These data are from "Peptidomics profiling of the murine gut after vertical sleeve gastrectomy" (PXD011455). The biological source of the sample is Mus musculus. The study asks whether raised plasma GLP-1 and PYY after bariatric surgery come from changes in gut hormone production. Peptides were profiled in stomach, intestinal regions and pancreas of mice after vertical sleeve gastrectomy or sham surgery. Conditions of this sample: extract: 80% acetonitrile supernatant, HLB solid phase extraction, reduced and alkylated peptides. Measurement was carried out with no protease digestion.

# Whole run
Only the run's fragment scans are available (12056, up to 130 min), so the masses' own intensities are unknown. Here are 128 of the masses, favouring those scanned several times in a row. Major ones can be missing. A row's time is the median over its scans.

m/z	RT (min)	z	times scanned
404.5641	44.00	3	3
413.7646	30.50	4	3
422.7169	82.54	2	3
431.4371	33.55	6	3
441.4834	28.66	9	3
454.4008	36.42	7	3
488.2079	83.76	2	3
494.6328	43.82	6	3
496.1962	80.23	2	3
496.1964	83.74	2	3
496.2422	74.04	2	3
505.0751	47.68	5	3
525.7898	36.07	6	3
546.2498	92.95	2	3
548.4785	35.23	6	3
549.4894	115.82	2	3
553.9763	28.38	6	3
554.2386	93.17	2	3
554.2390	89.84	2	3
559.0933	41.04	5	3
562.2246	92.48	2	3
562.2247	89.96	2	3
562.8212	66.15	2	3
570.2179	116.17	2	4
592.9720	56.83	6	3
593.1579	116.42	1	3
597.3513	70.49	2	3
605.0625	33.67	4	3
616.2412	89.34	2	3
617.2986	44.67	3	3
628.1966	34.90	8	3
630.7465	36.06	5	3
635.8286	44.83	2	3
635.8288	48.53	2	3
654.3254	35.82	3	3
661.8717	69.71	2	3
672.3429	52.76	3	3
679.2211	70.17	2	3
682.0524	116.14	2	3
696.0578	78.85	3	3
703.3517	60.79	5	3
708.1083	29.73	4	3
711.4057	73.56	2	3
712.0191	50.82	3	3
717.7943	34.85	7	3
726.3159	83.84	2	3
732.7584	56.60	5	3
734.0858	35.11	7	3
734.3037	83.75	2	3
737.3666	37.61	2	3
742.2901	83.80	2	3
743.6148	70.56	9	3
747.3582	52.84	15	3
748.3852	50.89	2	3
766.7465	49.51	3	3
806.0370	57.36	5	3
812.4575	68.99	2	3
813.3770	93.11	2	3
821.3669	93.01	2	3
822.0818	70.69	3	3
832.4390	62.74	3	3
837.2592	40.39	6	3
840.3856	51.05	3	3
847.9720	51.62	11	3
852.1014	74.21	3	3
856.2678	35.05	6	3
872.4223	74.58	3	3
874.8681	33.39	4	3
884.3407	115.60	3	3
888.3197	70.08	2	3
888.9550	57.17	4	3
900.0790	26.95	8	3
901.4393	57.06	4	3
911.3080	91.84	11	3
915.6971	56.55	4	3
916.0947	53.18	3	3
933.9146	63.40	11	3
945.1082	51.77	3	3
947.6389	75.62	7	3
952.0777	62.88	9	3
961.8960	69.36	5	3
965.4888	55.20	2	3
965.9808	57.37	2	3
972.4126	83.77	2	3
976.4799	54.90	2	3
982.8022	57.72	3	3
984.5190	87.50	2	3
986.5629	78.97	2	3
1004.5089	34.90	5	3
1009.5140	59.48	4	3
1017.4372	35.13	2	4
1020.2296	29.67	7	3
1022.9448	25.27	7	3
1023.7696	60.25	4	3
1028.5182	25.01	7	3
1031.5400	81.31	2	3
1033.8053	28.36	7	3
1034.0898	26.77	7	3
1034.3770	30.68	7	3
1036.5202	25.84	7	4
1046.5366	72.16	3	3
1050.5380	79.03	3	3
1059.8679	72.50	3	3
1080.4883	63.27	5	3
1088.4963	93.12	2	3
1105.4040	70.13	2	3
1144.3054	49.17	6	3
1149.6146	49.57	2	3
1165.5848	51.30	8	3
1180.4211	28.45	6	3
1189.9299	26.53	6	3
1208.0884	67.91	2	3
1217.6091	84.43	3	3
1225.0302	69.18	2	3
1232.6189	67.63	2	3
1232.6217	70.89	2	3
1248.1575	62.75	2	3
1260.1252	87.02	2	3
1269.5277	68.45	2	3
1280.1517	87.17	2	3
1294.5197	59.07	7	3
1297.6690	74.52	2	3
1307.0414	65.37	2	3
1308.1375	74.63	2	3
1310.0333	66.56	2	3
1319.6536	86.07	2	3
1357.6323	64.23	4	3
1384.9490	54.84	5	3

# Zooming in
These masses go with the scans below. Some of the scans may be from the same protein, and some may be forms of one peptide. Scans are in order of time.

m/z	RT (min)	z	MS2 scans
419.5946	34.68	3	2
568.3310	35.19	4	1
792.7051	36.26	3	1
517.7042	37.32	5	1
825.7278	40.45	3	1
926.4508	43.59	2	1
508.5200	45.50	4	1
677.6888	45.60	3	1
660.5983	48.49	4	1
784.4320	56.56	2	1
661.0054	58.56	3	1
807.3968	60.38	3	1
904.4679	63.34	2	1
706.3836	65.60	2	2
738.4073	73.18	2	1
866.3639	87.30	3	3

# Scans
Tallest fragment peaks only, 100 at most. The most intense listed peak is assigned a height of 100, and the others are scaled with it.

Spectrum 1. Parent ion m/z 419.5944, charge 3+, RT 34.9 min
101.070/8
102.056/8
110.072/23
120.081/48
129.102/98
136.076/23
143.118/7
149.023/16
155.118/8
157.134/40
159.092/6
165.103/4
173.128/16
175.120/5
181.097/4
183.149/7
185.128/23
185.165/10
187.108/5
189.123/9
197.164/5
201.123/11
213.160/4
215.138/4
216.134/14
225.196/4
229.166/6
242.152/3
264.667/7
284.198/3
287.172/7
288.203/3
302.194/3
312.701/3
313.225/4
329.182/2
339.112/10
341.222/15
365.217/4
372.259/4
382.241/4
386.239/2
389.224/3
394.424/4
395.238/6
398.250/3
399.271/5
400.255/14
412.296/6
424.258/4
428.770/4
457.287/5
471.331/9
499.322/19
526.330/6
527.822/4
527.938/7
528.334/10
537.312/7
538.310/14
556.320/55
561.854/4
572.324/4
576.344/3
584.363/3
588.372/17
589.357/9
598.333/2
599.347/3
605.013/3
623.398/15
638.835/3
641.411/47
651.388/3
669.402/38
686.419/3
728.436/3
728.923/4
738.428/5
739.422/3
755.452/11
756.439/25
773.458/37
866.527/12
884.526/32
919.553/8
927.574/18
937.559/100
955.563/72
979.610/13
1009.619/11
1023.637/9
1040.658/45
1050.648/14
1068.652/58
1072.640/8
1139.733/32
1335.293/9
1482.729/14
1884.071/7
Candidate peptides:
- AIRQSISKALVA (99%)
Source protein: Small ribosomal subunit protein uS9 (Rps16, P14131)
Marked peaks: 937.559 b9-H2O | 955.563 b9 | 1068.652 b10 | 556.320 b5 | 641.411 a6 | 1040.658 a10 | 157.134 a2 | 669.402 b6 | 884.526 b8 | 756.439 b7 | 185.128 b2 | 927.574 a9 | 588.372 y6 | 538.310 b5-H2O | 400.255 int. ISKA | 1050.648 b10-H2O | 866.527 b8-H2O | 189.123 y2 | 1072.640 y10 | 101.070 imm. Q | 287.172 int. SKA | 738.428 b7-H2O | 313.225 int. KAL | 527.822 y10-H2O²⁺ | 284.198 y3-H2O | 728.436 a7 | 398.250 int. IRQ | 651.388 b6-H2O | 584.363 b11²⁺ | 386.239 y8-NH3²⁺ | 329.182 int. QSI

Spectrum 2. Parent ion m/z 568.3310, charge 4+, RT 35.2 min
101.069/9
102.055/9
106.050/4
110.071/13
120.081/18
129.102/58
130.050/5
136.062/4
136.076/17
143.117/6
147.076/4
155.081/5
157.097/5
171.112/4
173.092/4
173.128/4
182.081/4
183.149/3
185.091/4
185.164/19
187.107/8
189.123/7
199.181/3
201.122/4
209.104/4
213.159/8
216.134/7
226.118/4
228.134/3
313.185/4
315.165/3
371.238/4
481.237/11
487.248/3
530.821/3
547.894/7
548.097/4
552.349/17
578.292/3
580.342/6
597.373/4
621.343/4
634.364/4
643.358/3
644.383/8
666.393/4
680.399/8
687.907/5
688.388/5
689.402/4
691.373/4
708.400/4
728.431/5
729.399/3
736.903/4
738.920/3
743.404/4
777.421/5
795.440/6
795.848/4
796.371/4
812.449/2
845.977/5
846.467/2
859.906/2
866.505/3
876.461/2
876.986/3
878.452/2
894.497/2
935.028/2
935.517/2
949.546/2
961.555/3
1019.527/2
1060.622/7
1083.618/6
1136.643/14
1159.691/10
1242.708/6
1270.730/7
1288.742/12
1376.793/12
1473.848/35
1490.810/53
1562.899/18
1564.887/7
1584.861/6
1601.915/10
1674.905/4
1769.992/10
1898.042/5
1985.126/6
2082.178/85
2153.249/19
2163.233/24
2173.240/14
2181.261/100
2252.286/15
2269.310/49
Candidate peptides:
- PSKGPLQSVQVFGRKKTATAVA (90%)
Source protein: Small ribosomal subunit protein uS9 (Rps16, P14131)
Marked peaks: 2181.261 b21 | 2082.178 b20 | 2163.233 b21-H2O | 2153.249 a21 | 1562.899 y15 | 120.081 imm. F | 552.349 a6 | 2173.240 y21 | 1376.793 y13 | 101.069 imm. Q | 680.399 y13-NH3²⁺ | 189.123 y2 | 580.342 b6 | 795.440 b8 | 157.097 b3²⁺ | 777.421 b8-H2O | 845.977 y16²⁺ | 185.091 b2 | 171.112 y2-H2O | 708.400 b7 | 634.364 y18³⁺ | 691.373 b7-NH3 | 313.185 b3 | 866.505 a9 | 315.165 int. QSV | 894.497 b9

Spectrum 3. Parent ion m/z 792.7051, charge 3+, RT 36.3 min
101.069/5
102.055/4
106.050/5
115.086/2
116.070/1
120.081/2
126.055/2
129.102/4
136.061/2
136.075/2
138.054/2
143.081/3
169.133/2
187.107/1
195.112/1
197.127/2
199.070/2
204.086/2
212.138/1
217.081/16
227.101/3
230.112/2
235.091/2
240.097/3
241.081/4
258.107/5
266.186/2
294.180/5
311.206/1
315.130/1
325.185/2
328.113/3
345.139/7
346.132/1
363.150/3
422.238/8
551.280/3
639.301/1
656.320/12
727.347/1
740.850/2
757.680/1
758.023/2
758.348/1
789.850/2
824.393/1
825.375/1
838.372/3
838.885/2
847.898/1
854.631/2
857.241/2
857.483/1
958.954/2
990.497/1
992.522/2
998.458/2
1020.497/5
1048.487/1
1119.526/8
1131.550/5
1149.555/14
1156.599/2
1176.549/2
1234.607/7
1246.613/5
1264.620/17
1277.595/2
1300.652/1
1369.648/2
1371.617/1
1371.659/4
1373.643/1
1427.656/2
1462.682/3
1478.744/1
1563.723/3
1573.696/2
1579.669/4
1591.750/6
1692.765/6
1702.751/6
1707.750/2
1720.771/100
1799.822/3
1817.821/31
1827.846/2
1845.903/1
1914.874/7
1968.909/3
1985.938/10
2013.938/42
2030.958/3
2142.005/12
Candidate peptides:
- AAGDETGAKVERADGYEPPVQES (85%)
Source protein: Small ribosomal subunit protein eS1 (Rps3a, P97351)
Marked peaks: 1720.771 b17 | 2013.938 b20 | 1817.821 b18 | 217.081 y2-H2O | 2142.005 b21 | 656.320 y6 | 422.238 int. PPVQ | 345.139 y3-H2O | 1914.874 b19 | 1591.750 b16 | 1702.751 b17-H2O | 106.050 y1 | 294.180 int. PPV | 258.107 int. QE | 1371.659 b14 | 102.055 imm. E | 143.081 b2 | 240.097 int. QE-H2O | 363.150 y3 | 227.101 int. EP | 1799.822 b18-H2O | 551.280 int. PPVQE | 115.086 a2 | 169.133 int. PV-CO | 998.458 b20-H2O²⁺ | 235.091 y2 | 136.075 imm. Y | 325.185 int. PVQ | 230.112 int. TGA | 197.127 int. PV | 639.301 y6-NH3 | 315.130 b4 | 195.112 int. PP

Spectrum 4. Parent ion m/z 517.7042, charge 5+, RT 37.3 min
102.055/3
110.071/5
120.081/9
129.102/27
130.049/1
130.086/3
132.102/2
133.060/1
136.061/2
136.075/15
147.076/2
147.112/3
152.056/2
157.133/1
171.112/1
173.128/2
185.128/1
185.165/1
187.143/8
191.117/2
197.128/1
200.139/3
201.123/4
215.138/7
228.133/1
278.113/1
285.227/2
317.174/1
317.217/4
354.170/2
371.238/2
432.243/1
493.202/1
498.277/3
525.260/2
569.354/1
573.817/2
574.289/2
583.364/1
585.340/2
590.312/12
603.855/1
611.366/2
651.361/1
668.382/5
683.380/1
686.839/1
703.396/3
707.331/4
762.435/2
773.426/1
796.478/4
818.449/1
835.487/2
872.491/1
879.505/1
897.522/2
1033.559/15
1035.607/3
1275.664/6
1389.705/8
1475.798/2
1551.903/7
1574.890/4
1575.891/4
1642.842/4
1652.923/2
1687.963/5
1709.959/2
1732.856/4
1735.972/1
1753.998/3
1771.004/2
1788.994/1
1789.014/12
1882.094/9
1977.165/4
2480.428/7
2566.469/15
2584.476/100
Candidate peptides:
- NIRNIGKTLVTRTQGTKIASDGLK (99%)
Source protein: Small ribosomal subunit protein eS1 (Rps3a, P97351)
Marked peaks: 2584.476 prec | 129.102 y1-H2O | 1789.014 y17 | 590.312 y6 | 1882.094 b17 | 668.382 b6 | 1687.963 y16 | 796.478 b7 | 1575.891 y15+i | 1977.165 b18-H2O | 1574.890 y15 | 317.217 y3 | 200.139 a2 | 703.396 y7 | 147.112 y1 | 1753.998 b16 | 130.086 y1-NH3 | 498.277 b4 | 897.522 b8 | 1771.004 y17-H2O | 835.487 y16-H2O²⁺ | 611.366 b5 | 585.340 b16³⁺ | 651.361 b6-NH3 | 879.505 b8-H2O | 432.243 y4 | 228.133 b2 | 583.364 a5

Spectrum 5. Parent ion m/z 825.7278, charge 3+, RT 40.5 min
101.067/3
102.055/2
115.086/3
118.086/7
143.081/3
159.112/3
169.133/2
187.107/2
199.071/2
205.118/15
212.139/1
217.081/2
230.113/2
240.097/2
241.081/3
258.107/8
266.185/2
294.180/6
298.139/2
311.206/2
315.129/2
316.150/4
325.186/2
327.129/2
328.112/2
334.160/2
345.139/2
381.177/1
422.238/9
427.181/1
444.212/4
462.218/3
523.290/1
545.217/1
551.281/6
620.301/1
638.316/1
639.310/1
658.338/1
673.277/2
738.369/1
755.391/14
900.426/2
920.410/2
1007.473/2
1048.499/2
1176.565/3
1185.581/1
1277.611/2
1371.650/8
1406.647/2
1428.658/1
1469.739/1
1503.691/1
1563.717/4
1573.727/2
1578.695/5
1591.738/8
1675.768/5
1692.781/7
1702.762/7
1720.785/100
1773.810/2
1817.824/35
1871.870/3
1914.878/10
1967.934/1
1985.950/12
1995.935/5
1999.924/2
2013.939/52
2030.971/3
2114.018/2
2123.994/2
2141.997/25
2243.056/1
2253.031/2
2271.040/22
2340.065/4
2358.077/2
Compared with scan 3, this peptide measures about 99.07 Da heavier. The peaks in common include that scan's b4, b14, b16, b17, b18, b19, b20 and b21. Moved by the same mass: scan 3's y1 to 205.118 (y2 here), y2 to 334.160 (y3 here), y3 to 462.218 (y4 here), y6 to 755.391 (y7 here).
Candidate peptides:
- AAGDETGAKVERADGYEPPVQESV (95%)
Source protein: Small ribosomal subunit protein eS1 (Rps3a, P97351)
Marked peaks: 1720.785 b17 | 2013.939 b20 | 1817.824 b18 | 2141.997 b21 | 2271.040 b22 | 205.118 y2 | 755.391 y7 | 1985.950 a20 | 1914.878 b19 | 422.238 int. PPVQ | 258.107 int. QE | 1371.650 b14 | 1591.738 b16 | 118.086 y1 | 1692.781 a17 | 1702.762 b17-H2O | 551.281 int. PPVQE | 294.180 int. PPV | 1995.935 b20-H2O | 316.150 y3-H2O | 2340.065 b23-H2O | 143.081 b2 | 462.218 y4 | 115.086 a2 | 325.186 int. PVQ | 102.055 imm. E | 334.160 y3 | 345.139 int. QES | 2123.994 b21-H2O | 327.129 int. QES-H2O | 199.071 int. ES-H2O | 240.097 int. QE-H2O | 2253.031 b22-H2O | 2358.077 b23 | 2114.018 a21 | 217.081 int. ES | 230.113 int. TGA | 673.277 b8 | 1007.473 b20²⁺ | 315.129 b4 | 187.107 y2-H2O | 1573.727 b16-H2O | 620.301 b13-NH3²⁺ | 738.369 y7-NH3 | 1428.658 b15 | 1185.581 b12 | 545.217 b6 | 2243.056 a22 | 638.316 int. PPVQES | 658.338 y6

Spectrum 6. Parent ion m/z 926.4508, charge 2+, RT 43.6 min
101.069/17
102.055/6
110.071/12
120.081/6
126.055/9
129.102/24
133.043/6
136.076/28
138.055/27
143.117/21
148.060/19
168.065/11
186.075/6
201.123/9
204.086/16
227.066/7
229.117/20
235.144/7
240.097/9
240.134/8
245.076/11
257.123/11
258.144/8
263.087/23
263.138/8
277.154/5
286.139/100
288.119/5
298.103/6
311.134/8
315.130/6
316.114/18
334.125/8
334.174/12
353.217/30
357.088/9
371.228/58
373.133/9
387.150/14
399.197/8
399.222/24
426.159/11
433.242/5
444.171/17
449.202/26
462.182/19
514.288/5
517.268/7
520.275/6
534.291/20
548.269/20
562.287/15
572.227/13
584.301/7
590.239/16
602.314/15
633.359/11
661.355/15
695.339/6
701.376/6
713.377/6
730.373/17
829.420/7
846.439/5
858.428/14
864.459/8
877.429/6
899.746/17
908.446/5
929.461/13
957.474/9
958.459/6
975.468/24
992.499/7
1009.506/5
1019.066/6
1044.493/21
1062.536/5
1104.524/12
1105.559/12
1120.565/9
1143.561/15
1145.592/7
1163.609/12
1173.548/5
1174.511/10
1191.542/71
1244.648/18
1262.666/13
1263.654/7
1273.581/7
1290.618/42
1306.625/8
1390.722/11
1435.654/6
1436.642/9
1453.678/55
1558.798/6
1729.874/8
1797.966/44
Candidate peptides:
- LDGIYVSEKGTVQQADE (99%)
Source protein: Large ribosomal subunit protein uL6 (Rpl9, P51410)
Marked peaks: 286.139 b3 | 1191.542 y11 | 371.228 a4 | 1453.678 y13 | 1290.618 y12 | 136.076 imm. Y | 449.202 int. DGIY | 975.468 y9 | 399.222 b4 | 263.087 y2 | 229.117 b2 | 534.291 a5 | 148.060 y1 | 462.182 y4 | 316.114 y3-H2O | 1244.648 b12-H2O | 101.069 imm. Q | 444.171 y4-H2O | 730.373 b7-H2O | 590.239 y5 | 562.287 b5 | 661.355 b6 | 572.227 y5-H2O | 1262.666 b12 | 1163.609 b11 | 334.174 int. GIY | 1104.524 y10 | 633.359 a6 | 1390.722 b13 | 257.123 int. QQ | 245.076 y2-H2O | 1174.511 y11-NH3 | 957.474 y9-H2O | 1436.642 y13-NH3 | 201.123 a2 | 334.125 y3 | 263.138 int. YV | 258.144 a3 | 1145.592 b11-H2O | 1273.581 y12-NH3 | 235.144 int. YV-CO | 102.055 imm. E | 315.130 int. QAD | 877.429 b8 | 1435.654 y13-H2O | 958.459 y9-NH3 | 433.242 int. GIYV | 277.154 int. IY | 1173.548 y11-H2O | 1062.536 b10

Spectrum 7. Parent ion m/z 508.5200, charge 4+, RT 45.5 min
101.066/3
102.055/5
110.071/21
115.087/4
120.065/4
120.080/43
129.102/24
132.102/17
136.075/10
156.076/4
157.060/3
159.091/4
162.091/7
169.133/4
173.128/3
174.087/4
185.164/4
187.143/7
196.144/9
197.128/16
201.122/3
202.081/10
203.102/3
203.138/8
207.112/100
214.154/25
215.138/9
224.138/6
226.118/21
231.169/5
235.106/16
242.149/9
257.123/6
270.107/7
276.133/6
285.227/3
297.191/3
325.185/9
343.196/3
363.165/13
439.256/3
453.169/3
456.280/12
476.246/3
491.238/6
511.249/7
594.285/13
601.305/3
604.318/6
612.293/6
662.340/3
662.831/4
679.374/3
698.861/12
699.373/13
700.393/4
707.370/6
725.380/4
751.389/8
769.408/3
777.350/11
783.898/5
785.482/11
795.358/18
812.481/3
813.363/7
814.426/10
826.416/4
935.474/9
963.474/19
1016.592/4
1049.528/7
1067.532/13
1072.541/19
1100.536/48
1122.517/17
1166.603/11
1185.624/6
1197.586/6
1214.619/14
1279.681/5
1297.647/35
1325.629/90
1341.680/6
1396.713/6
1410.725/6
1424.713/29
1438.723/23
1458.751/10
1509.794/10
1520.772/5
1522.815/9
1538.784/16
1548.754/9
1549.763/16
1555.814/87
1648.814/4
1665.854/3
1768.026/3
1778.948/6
Candidate peptides:
- SFQLPAERFPQHHPQVI (99%)
Source protein: Nidogen-1 (Nid1, P10493)
Marked peaks: 207.112 a2 | 1555.814 y13 | 120.080 imm. F | 1438.723 b12 | 110.071 imm. H | 132.102 y1 | 235.106 b2 | 1538.784 y13-NH3 | 363.165 b3 | 456.280 y4 | 1458.751 y12 | 325.185 int. PQV | 1410.725 a12 | 1778.948 y15-H2O | 102.055 imm. E | 231.169 y2 | 769.408 y13-H2O²⁺ | 439.256 y4-NH3 | 476.246 b4 | 601.305 int. PAERF

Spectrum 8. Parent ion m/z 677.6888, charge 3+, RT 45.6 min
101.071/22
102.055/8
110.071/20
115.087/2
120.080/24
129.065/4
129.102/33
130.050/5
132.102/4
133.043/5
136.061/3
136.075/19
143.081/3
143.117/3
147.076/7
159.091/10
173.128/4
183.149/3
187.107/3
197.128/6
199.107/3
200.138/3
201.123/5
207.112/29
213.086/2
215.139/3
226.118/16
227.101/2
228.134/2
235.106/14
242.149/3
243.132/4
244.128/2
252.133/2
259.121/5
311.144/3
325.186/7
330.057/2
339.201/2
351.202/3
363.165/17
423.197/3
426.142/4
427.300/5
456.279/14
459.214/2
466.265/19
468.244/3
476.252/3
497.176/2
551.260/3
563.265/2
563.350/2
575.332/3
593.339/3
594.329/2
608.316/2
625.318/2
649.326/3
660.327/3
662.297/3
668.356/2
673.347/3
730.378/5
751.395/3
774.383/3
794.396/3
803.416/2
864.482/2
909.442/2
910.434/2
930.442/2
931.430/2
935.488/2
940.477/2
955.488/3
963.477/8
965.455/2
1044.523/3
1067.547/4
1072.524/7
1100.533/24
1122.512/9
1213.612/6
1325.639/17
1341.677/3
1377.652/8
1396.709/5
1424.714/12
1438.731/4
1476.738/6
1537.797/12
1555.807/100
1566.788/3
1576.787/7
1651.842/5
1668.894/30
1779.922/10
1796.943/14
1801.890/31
Same neutral mass as scan 7, in a different charge state and at about the same time. The peaks in common include scan 7's b2, b3, b4, b12, y1, y4 and y13.
Candidate peptides:
- SFQLPAERFPQHHPQVI (90%)
Source protein: Nidogen-1 (Nid1, P10493)
Marked peaks: 1555.807 y13 | 1668.894 y14 | 207.112 a2 | 120.080 imm. F | 101.071 imm. Q | 110.071 imm. H | 363.165 b3 | 456.279 y4 | 235.106 b2 | 1796.943 y15 | 1537.797 y13-H2O | 1779.922 y15-NH3 | 102.055 imm. E | 325.186 int. PQV | 132.102 y1 | 1438.731 b12 | 476.252 b4 | 593.339 y5 | 339.201 int. QLP

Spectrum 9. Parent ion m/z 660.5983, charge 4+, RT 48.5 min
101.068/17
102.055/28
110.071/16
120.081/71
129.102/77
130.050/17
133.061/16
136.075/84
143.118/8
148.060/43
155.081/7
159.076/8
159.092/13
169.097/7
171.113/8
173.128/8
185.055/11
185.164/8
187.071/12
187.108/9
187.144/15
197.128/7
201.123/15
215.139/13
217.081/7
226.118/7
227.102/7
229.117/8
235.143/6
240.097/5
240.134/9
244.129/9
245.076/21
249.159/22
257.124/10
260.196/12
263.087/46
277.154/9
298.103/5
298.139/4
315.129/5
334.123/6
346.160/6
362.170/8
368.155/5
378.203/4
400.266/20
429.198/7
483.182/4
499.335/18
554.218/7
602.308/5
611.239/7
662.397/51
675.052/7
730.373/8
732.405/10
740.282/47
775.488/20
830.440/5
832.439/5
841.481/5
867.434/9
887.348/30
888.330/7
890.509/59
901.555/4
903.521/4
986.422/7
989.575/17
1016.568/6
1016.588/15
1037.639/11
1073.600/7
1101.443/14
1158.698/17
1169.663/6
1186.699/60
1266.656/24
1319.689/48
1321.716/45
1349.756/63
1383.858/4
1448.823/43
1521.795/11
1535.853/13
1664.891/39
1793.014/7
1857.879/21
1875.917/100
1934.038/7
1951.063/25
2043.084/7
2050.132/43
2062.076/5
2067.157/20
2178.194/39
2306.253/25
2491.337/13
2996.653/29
Compared with scan 6, this peptide measures about 787.48 Da heavier. Recurring here: that scan's y1, y2 and y3. Moved by the same mass: scan 6's b2 to 1016.588 (b8 here), b3 to 1073.600 (b9 here), b4 to 1186.699 (b10 here), b5 to 1349.756 (b11 here), b6 to 1448.823 (b12 here).
Candidate peptides:
- KDIRKFLDGIYVSEKGTVQQADE (99%)
Source protein: Large ribosomal subunit protein uL6 (Rpl9, P51410)
Marked peaks: 136.075 imm. Y | 120.081 imm. F | 1349.756 b11 | 1186.699 b10 | 263.087 y2 | 1448.823 b12 | 148.060 y1 | 2050.132 b18 | 1664.891 b14 | 2178.194 b19 | 102.055 imm. E | 2306.253 b20 | 1951.063 b17 | 245.076 y2-H2O | 1158.698 a10 | 130.050 y1-H2O | 1016.588 b8 | 1535.853 b13 | 244.129 b2 | 227.102 b2-NH3 | 1073.600 b9 | 226.118 b2-H2O | 1934.038 b17-NH3 | 1016.568 b18-H2O²⁺ | 334.123 y3 | 1169.663 b10-NH3 | 315.129 int. QAD | 901.555 b7

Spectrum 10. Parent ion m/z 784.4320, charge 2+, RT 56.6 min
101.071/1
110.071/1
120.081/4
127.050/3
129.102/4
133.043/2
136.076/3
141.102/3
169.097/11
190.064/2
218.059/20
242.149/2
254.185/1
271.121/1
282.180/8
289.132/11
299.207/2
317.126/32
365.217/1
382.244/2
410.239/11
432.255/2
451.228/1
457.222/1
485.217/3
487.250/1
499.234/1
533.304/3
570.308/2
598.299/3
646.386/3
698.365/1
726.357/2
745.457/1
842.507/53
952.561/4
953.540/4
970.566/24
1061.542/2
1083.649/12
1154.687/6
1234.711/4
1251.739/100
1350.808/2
Candidate peptides:
- C(cam)GVPAIQPVLTGLSR (99%)
Source protein: Chymotrypsinogen B (Ctrb1, Q9CR35)
Marked peaks: 1251.739 y12 | 842.507 y8 | 317.126 b3 | 970.566 y9 | 218.059 b2 | 1083.649 y10 | 169.097 int. PA | 410.239 int. PAIQ | 289.132 a3 | 282.180 int. PAI | 1154.687 y11 | 1234.711 y12-NH3 | 953.540 y9-NH3 | 952.561 y9-H2O | 598.299 b6 | 533.304 y5 | 141.102 int. PA-CO | 646.386 y6 | 485.217 b5 | 242.149 int. IQ | 726.357 b7 | 570.308 a6 | 432.255 y4 | 1350.808 y13 | 133.043 a1 | 190.064 a2 | 745.457 y7 | 698.365 a7 | 457.222 a5 | 101.071 imm. Q

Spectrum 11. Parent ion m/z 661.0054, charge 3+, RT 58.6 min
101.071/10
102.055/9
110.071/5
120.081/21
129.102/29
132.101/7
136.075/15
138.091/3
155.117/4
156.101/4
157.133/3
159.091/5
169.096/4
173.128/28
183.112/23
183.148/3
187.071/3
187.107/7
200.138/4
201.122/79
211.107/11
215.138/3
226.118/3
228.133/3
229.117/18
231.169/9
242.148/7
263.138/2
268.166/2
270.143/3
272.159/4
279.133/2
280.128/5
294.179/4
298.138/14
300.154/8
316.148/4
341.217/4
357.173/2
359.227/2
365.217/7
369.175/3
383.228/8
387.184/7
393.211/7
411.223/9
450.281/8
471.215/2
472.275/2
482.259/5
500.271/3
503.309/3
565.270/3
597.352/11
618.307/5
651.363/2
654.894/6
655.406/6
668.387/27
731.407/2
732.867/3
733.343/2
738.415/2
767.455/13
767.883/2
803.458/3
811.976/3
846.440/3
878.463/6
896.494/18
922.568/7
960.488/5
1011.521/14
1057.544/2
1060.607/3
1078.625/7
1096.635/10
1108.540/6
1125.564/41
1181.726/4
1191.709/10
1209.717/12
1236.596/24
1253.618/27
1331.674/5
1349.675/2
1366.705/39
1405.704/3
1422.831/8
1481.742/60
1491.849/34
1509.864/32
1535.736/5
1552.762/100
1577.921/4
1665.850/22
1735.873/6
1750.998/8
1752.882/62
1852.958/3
Candidate peptides:
- EVSLADLQNDEVAFRKF (99%)
Source protein: Small ribosomal subunit protein eS1 (Rps3a, P97351)
Marked peaks: 1552.762 y13 | 201.122 a2 | 1752.882 y15 | 1481.742 y12 | 1125.564 y9 | 1366.705 y11 | 1253.618 y10 | 668.387 y5 | 1236.596 y10-NH3 | 1665.850 y14 | 120.081 imm. F | 896.494 y7 | 229.117 b2 | 298.138 b3-H2O | 1011.521 y8 | 767.455 y6 | 597.352 y4 | 211.107 b2-H2O | 101.071 imm. Q | 411.223 b4-H2O | 102.055 a1 | 300.154 int. LAD | 450.281 y3 | 387.184 int. SLAD | 187.107 int. VS | 242.148 int. LQ | 1108.540 y9-NH3 | 1535.736 y13-NH3 | 482.259 b5-H2O | 618.307 y10-H2O²⁺ | 294.179 y2 | 272.159 int. SLA | 169.096 int. VS-H2O | 316.148 b3 | 187.071 int. AD | 500.271 b5 | 503.309 int. AFRK | 651.363 y5-NH3 | 357.173 int. DLQ | 472.275 a5 | 767.883 y13-H2O²⁺ | 1349.675 y11-NH3 | 471.215 int. DLQN

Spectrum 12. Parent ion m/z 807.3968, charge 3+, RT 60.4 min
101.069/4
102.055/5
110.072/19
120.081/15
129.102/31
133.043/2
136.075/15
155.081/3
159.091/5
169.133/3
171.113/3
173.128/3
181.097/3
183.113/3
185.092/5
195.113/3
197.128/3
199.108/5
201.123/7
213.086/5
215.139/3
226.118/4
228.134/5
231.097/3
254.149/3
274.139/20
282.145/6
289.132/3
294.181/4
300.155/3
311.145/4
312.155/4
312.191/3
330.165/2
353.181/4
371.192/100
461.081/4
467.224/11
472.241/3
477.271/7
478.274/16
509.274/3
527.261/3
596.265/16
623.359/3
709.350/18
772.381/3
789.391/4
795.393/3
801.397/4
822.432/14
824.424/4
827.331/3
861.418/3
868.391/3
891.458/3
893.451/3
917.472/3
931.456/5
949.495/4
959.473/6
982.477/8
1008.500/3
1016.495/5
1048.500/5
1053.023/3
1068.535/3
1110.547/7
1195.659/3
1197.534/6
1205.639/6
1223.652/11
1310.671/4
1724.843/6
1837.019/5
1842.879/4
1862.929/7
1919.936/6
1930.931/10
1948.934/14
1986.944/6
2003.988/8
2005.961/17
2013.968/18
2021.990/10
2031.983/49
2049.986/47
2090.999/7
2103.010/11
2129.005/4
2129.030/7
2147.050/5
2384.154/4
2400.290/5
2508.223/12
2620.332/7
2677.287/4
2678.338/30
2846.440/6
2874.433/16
Candidate peptides:
- (ac)-STVHEILC(cam)KLSLEGDHSTPPSA (99%)
Source protein: Annexin A2 (Anxa2, P07356)
Marked peaks: 371.192 y4 | 2031.983 b18-H2O | 2049.986 b18 | 274.139 y3 | 110.072 imm. H | 709.350 b6 | 596.265 b5 | 1948.934 b17 | 822.432 b7 | 1223.652 b10 | 467.224 b4 | 2021.990 a18 | 1930.931 b17-H2O | 201.123 int. TV | 2129.030 b19-H2O | 1110.547 b9 | 2090.999 y19 | 1205.639 b10-H2O | 1197.534 y12 | 282.145 int. PPS | 1724.843 b15 | 102.055 a1 | 213.086 b2-H2O | 2147.050 b19 | 185.092 int. PS | 199.108 int. TP | 1016.495 b18-H2O²⁺ | 931.456 b16²⁺ | 1310.671 b11 | 312.155 b3-H2O | 801.397 prec-H2O³⁺ | 353.181 y4-H2O | 181.097 int. TP-H2O | 300.155 int. LEG | 183.113 int. TV-H2O | 289.132 int. C(cam)K | 195.113 int. PP | 173.128 int. TV-CO | 231.097 b2 | 171.113 int. TP-CO | 472.241 y5 | 330.165 b3 | 133.043 imm. C(cam)

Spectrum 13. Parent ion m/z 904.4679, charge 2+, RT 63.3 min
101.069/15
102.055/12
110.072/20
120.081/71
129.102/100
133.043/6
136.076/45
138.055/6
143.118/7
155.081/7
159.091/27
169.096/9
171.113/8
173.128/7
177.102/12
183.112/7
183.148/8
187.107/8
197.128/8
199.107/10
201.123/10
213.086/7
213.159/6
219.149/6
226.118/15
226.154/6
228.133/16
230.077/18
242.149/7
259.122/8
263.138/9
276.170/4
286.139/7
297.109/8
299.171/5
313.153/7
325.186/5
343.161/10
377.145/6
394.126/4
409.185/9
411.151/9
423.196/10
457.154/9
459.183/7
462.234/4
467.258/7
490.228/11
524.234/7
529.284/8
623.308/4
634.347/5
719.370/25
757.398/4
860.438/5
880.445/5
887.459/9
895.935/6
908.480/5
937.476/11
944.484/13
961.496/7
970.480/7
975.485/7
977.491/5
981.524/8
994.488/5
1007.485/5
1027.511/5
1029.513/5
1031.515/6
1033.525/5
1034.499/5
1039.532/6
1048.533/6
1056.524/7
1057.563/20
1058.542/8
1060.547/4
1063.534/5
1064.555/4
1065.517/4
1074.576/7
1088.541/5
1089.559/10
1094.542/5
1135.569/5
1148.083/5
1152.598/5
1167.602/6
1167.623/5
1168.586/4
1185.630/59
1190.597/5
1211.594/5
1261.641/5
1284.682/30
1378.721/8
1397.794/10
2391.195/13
Candidate peptides:
- GFGDLKTPAGLQVLNDY (99%)
Source protein: Elongation factor 1-beta (Eef1b, O70251)
Marked peaks: 120.081 imm. F | 1185.630 b12 | 136.076 imm. Y | 1284.682 b13 | 719.370 b7 | 1057.563 b11 | 101.069 imm. Q | 226.118 int. PAG | 944.484 b10 | 177.102 a2 | 490.228 b5 | 343.161 int. LND | 1089.559 y10 | 1397.794 b14 | 887.459 b9 | 411.151 y3 | 529.284 b11²⁺ | 297.109 y2 | 286.139 int. GDL | 242.149 int. AGL | 975.485 y9-NH3 | 467.258 int. PAGLQ | 524.234 y4 | 895.935 prec-NH3²⁺ | 377.145 b4 | 1190.597 y11 | 1167.623 b12-H2O | 299.171 int. GLQ | 634.347 b13-NH3²⁺ | 462.234 a5 | 623.308 y5 | 394.126 y3-NH3 | 1168.586 b12-NH3

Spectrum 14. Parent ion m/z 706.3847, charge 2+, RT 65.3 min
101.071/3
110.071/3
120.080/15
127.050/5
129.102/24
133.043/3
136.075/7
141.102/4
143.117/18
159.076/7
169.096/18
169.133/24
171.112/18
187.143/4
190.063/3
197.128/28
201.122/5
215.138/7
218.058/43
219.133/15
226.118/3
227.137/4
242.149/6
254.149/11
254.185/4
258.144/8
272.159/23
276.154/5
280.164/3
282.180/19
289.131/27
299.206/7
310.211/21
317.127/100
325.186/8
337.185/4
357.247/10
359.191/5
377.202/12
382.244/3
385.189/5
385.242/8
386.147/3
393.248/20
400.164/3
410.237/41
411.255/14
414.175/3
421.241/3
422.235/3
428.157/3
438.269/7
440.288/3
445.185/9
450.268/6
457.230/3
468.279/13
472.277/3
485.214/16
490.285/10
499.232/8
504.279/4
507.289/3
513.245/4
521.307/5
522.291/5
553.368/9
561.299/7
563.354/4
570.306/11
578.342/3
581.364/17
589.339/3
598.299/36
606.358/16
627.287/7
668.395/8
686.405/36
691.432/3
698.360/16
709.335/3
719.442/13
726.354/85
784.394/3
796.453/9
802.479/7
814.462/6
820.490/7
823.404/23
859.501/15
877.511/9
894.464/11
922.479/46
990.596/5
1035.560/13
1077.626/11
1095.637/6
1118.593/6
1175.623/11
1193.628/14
Relative to scan 10, the neutral mass is about 156.09 Da lighter. The peaks in common include that scan's b2, b3, b5, b6 and b7. Moved by the same mass: scan 10's y4 to 276.154 (y3 here), y5 to 377.202 (y4 here), y6 to 490.285 (y5 here), y8 to 686.405 (y7 here), y9 to 814.462 (y8 here).
Candidate peptides:
- C(cam)GVPAIQPVLTGLS (99%)
Source protein: Chymotrypsinogen B (Ctrb1, Q9CR35)
Marked peaks: 317.127 b3 | 726.354 b7 | 922.479 b9 | 218.058 b2 | 410.237 int. PAIQ | 598.299 b6 | 686.405 y7 | 197.128 int. VP | 289.131 a3 | 169.133 int. VP-CO | 823.404 b8 | 272.159 int. LTG | 310.211 int. PVL | 282.180 int. PAI | 169.096 int. PA | 143.117 int. GL-CO | 171.112 int. GL | 581.364 int. PVLTGL | 485.214 b5 | 698.360 a7 | 606.358 int. PAIQPV | 219.133 y2 | 411.255 int. PVLT | 1193.628 b12 | 468.279 int. PVLTG | 1035.560 b10 | 377.202 y4 | 570.306 a6 | 254.149 int. GVP | 1077.626 y11-H2O | 1175.623 b12-H2O | 490.285 y5 | 796.453 y8-H2O | 258.144 y3-H2O | 668.395 y7-H2O | 385.242 int. LTGL | 325.186 int. QPV | 438.269 int. IQPV | 159.076 int. TG | 215.138 int. LT | 814.462 y8 | 1095.637 y11 | 242.149 int. IQ | 1118.593 b11-H2O | 276.154 y3 | 359.191 y4-H2O | 201.122 y2-H2O | 141.102 int. PA-CO | 187.143 int. LT-CO | 709.335 b7-NH3 | 133.043 a1 | 226.118 int. QP | 472.277 y5-H2O | 101.071 imm. Q | 190.063 a2 | 507.289 int. PAIQP | 414.175 b4

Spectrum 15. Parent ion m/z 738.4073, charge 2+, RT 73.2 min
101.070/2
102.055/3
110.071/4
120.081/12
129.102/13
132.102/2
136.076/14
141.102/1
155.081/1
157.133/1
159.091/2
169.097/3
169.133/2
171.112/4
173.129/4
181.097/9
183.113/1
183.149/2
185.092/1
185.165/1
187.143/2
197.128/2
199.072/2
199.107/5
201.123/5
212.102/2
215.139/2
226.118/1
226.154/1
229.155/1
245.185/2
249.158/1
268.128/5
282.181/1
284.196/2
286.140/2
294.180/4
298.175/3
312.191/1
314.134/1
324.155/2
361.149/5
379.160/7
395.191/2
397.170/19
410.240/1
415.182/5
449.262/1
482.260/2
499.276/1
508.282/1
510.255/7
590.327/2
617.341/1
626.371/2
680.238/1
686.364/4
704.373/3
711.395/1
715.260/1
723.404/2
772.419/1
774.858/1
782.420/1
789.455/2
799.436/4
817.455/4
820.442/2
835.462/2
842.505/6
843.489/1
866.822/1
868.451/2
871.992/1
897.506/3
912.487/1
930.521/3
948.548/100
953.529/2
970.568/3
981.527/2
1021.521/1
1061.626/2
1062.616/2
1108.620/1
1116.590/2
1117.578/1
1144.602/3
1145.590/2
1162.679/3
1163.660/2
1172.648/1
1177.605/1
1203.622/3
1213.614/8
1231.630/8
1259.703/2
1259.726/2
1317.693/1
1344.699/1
Candidate peptides:
- (ac)-SSPTIPSRLYSLL (99%)
Source protein: Cytochrome b-c1 complex subunit 9 (Uqcr10, Q8R1I1)
Marked peaks: 948.548 y8 | 397.170 b4-H2O | 136.076 imm. Y | 181.097 int. PT-H2O | 1231.630 b11 | 1213.614 b11-H2O | 510.255 b5-H2O | 199.107 int. PT | 201.123 int. SL | 415.182 b4 | 171.112 int. PT-CO | 294.180 int. PTI-H2O | 173.129 int. SL-CO | 704.373 int. PSRLYS | 1144.602 b10 | 1162.679 y10 | 102.055 a1 | 298.175 int. IPS | 1061.626 y9 | 1259.726 y11 | 197.128 int. TI-H2O | 245.185 y2 | 981.527 b9 | 286.140 a3 | 187.143 int. TI-CO | 482.260 b9-H2O²⁺ | 215.139 int. TI | 132.102 y1 | 868.451 b8 | 199.072 b2-H2O | 185.092 int. SP | 1344.699 b12 | 314.134 b3 | 183.113 int. SL-H2O | 617.341 int. PSRLY | 312.191 int. PTI

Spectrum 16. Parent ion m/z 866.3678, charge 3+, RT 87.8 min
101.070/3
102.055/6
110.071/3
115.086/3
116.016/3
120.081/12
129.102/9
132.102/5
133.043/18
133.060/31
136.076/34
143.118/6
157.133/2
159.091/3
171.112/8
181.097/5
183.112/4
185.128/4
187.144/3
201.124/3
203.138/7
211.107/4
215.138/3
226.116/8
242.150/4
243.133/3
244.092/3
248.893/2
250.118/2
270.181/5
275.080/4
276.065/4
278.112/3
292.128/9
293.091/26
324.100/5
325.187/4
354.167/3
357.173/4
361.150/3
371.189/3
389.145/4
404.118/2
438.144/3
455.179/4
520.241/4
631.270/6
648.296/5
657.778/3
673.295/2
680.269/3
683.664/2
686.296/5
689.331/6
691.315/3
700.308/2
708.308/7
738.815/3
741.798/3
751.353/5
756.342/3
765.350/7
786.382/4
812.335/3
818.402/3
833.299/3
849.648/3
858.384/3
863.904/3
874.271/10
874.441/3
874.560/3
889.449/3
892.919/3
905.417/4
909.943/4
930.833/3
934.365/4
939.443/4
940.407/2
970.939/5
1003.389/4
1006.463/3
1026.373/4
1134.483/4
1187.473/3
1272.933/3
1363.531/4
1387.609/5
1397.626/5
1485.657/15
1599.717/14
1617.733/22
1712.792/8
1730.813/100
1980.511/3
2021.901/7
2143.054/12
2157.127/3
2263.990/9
Candidate peptides:
- GIVDQC(cam)C(cam)TSIC(cam)SLYQLENYC(cam)N (90%)
Source protein: Insulin-2 (Ins2, P01326) (or a close relative)
Marked peaks: 136.076 imm. Y | 133.060 y1 | 293.091 y2 | 133.043 imm. C(cam) | 171.112 b2 | 102.055 imm. E | 143.118 a2 | 270.181 b3 | 275.080 y2-H2O | 1134.483 b10 | 1003.389 b9-H2O | 1363.531 b12-H2O | 520.241 int. LENY | 276.065 y2-NH3 | 934.365 b8 | 357.173 int. LEN | 101.070 imm. Q | 371.189 int. QLE | 438.144 y3-H2O | 673.295 b6

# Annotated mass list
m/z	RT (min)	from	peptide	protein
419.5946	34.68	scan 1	AIRQSISKALVA	Rps16
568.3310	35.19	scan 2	PSKGPLQSVQVFGRKKTATAVA	Rps16
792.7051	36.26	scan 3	AAGDETGAKVERADGYEPPVQES	Rps3a
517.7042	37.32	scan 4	NIRNIGKTLVTRTQGTKIASDGLK	Rps3a
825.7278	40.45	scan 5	AAGDETGAKVERADGYEPPVQESV	Rps3a
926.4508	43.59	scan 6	LDGIYVSEKGTVQQADE	Rpl9
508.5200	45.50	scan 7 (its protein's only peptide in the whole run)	SFQLPAERFPQHHPQVI	Nid1 (rests on one peptide)
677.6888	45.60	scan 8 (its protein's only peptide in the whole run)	SFQLPAERFPQHHPQVI	Nid1 (rests on one peptide)
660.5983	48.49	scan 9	KDIRKFLDGIYVSEKGTVQQADE	Rpl9
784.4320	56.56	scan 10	C(cam)GVPAIQPVLTGLSR	Ctrb1
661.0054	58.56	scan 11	EVSLADLQNDEVAFRKF	Rps3a
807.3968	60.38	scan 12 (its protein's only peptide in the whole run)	(ac)-STVHEILC(cam)KLSLEGDHSTPPSA	Anxa2 (rests on one peptide)
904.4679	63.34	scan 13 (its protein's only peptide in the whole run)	GFGDLKTPAGLQVLNDY	Eef1b (rests on one peptide)
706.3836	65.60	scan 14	C(cam)GVPAIQPVLTGLS	Ctrb1
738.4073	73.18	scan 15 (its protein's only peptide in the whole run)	(ac)-SSPTIPSRLYSLL	Uqcr10 (rests on one peptide)
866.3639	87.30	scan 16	GIVDQC(cam)C(cam)TSIC(cam)SLYQLENYC(cam)N	Ins2 (or a close relative)

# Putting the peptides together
- Scans 1 and 2: 2 peptides of Small ribosomal subunit protein uS9 (Rps16, P14131). These scans cover residues 2-23 and 83-94 of its 146 residues.
- Scans 3, 4, 5 and 11: 4 peptides of Small ribosomal subunit protein eS1 (Rps3a, P97351). These scans cover residues 40-63, 68-84 and 241-264 of its 264 residues.
- Scans 6 and 9: 2 peptides of Large ribosomal subunit protein uL6 (Rpl9, P51410). These scans cover residues 170-192 of its 192 residues.
- Scans 10 and 14: 2 peptides of Chymotrypsinogen B (Ctrb1, Q9CR35). These scans cover residues 19-33 of its 263 residues.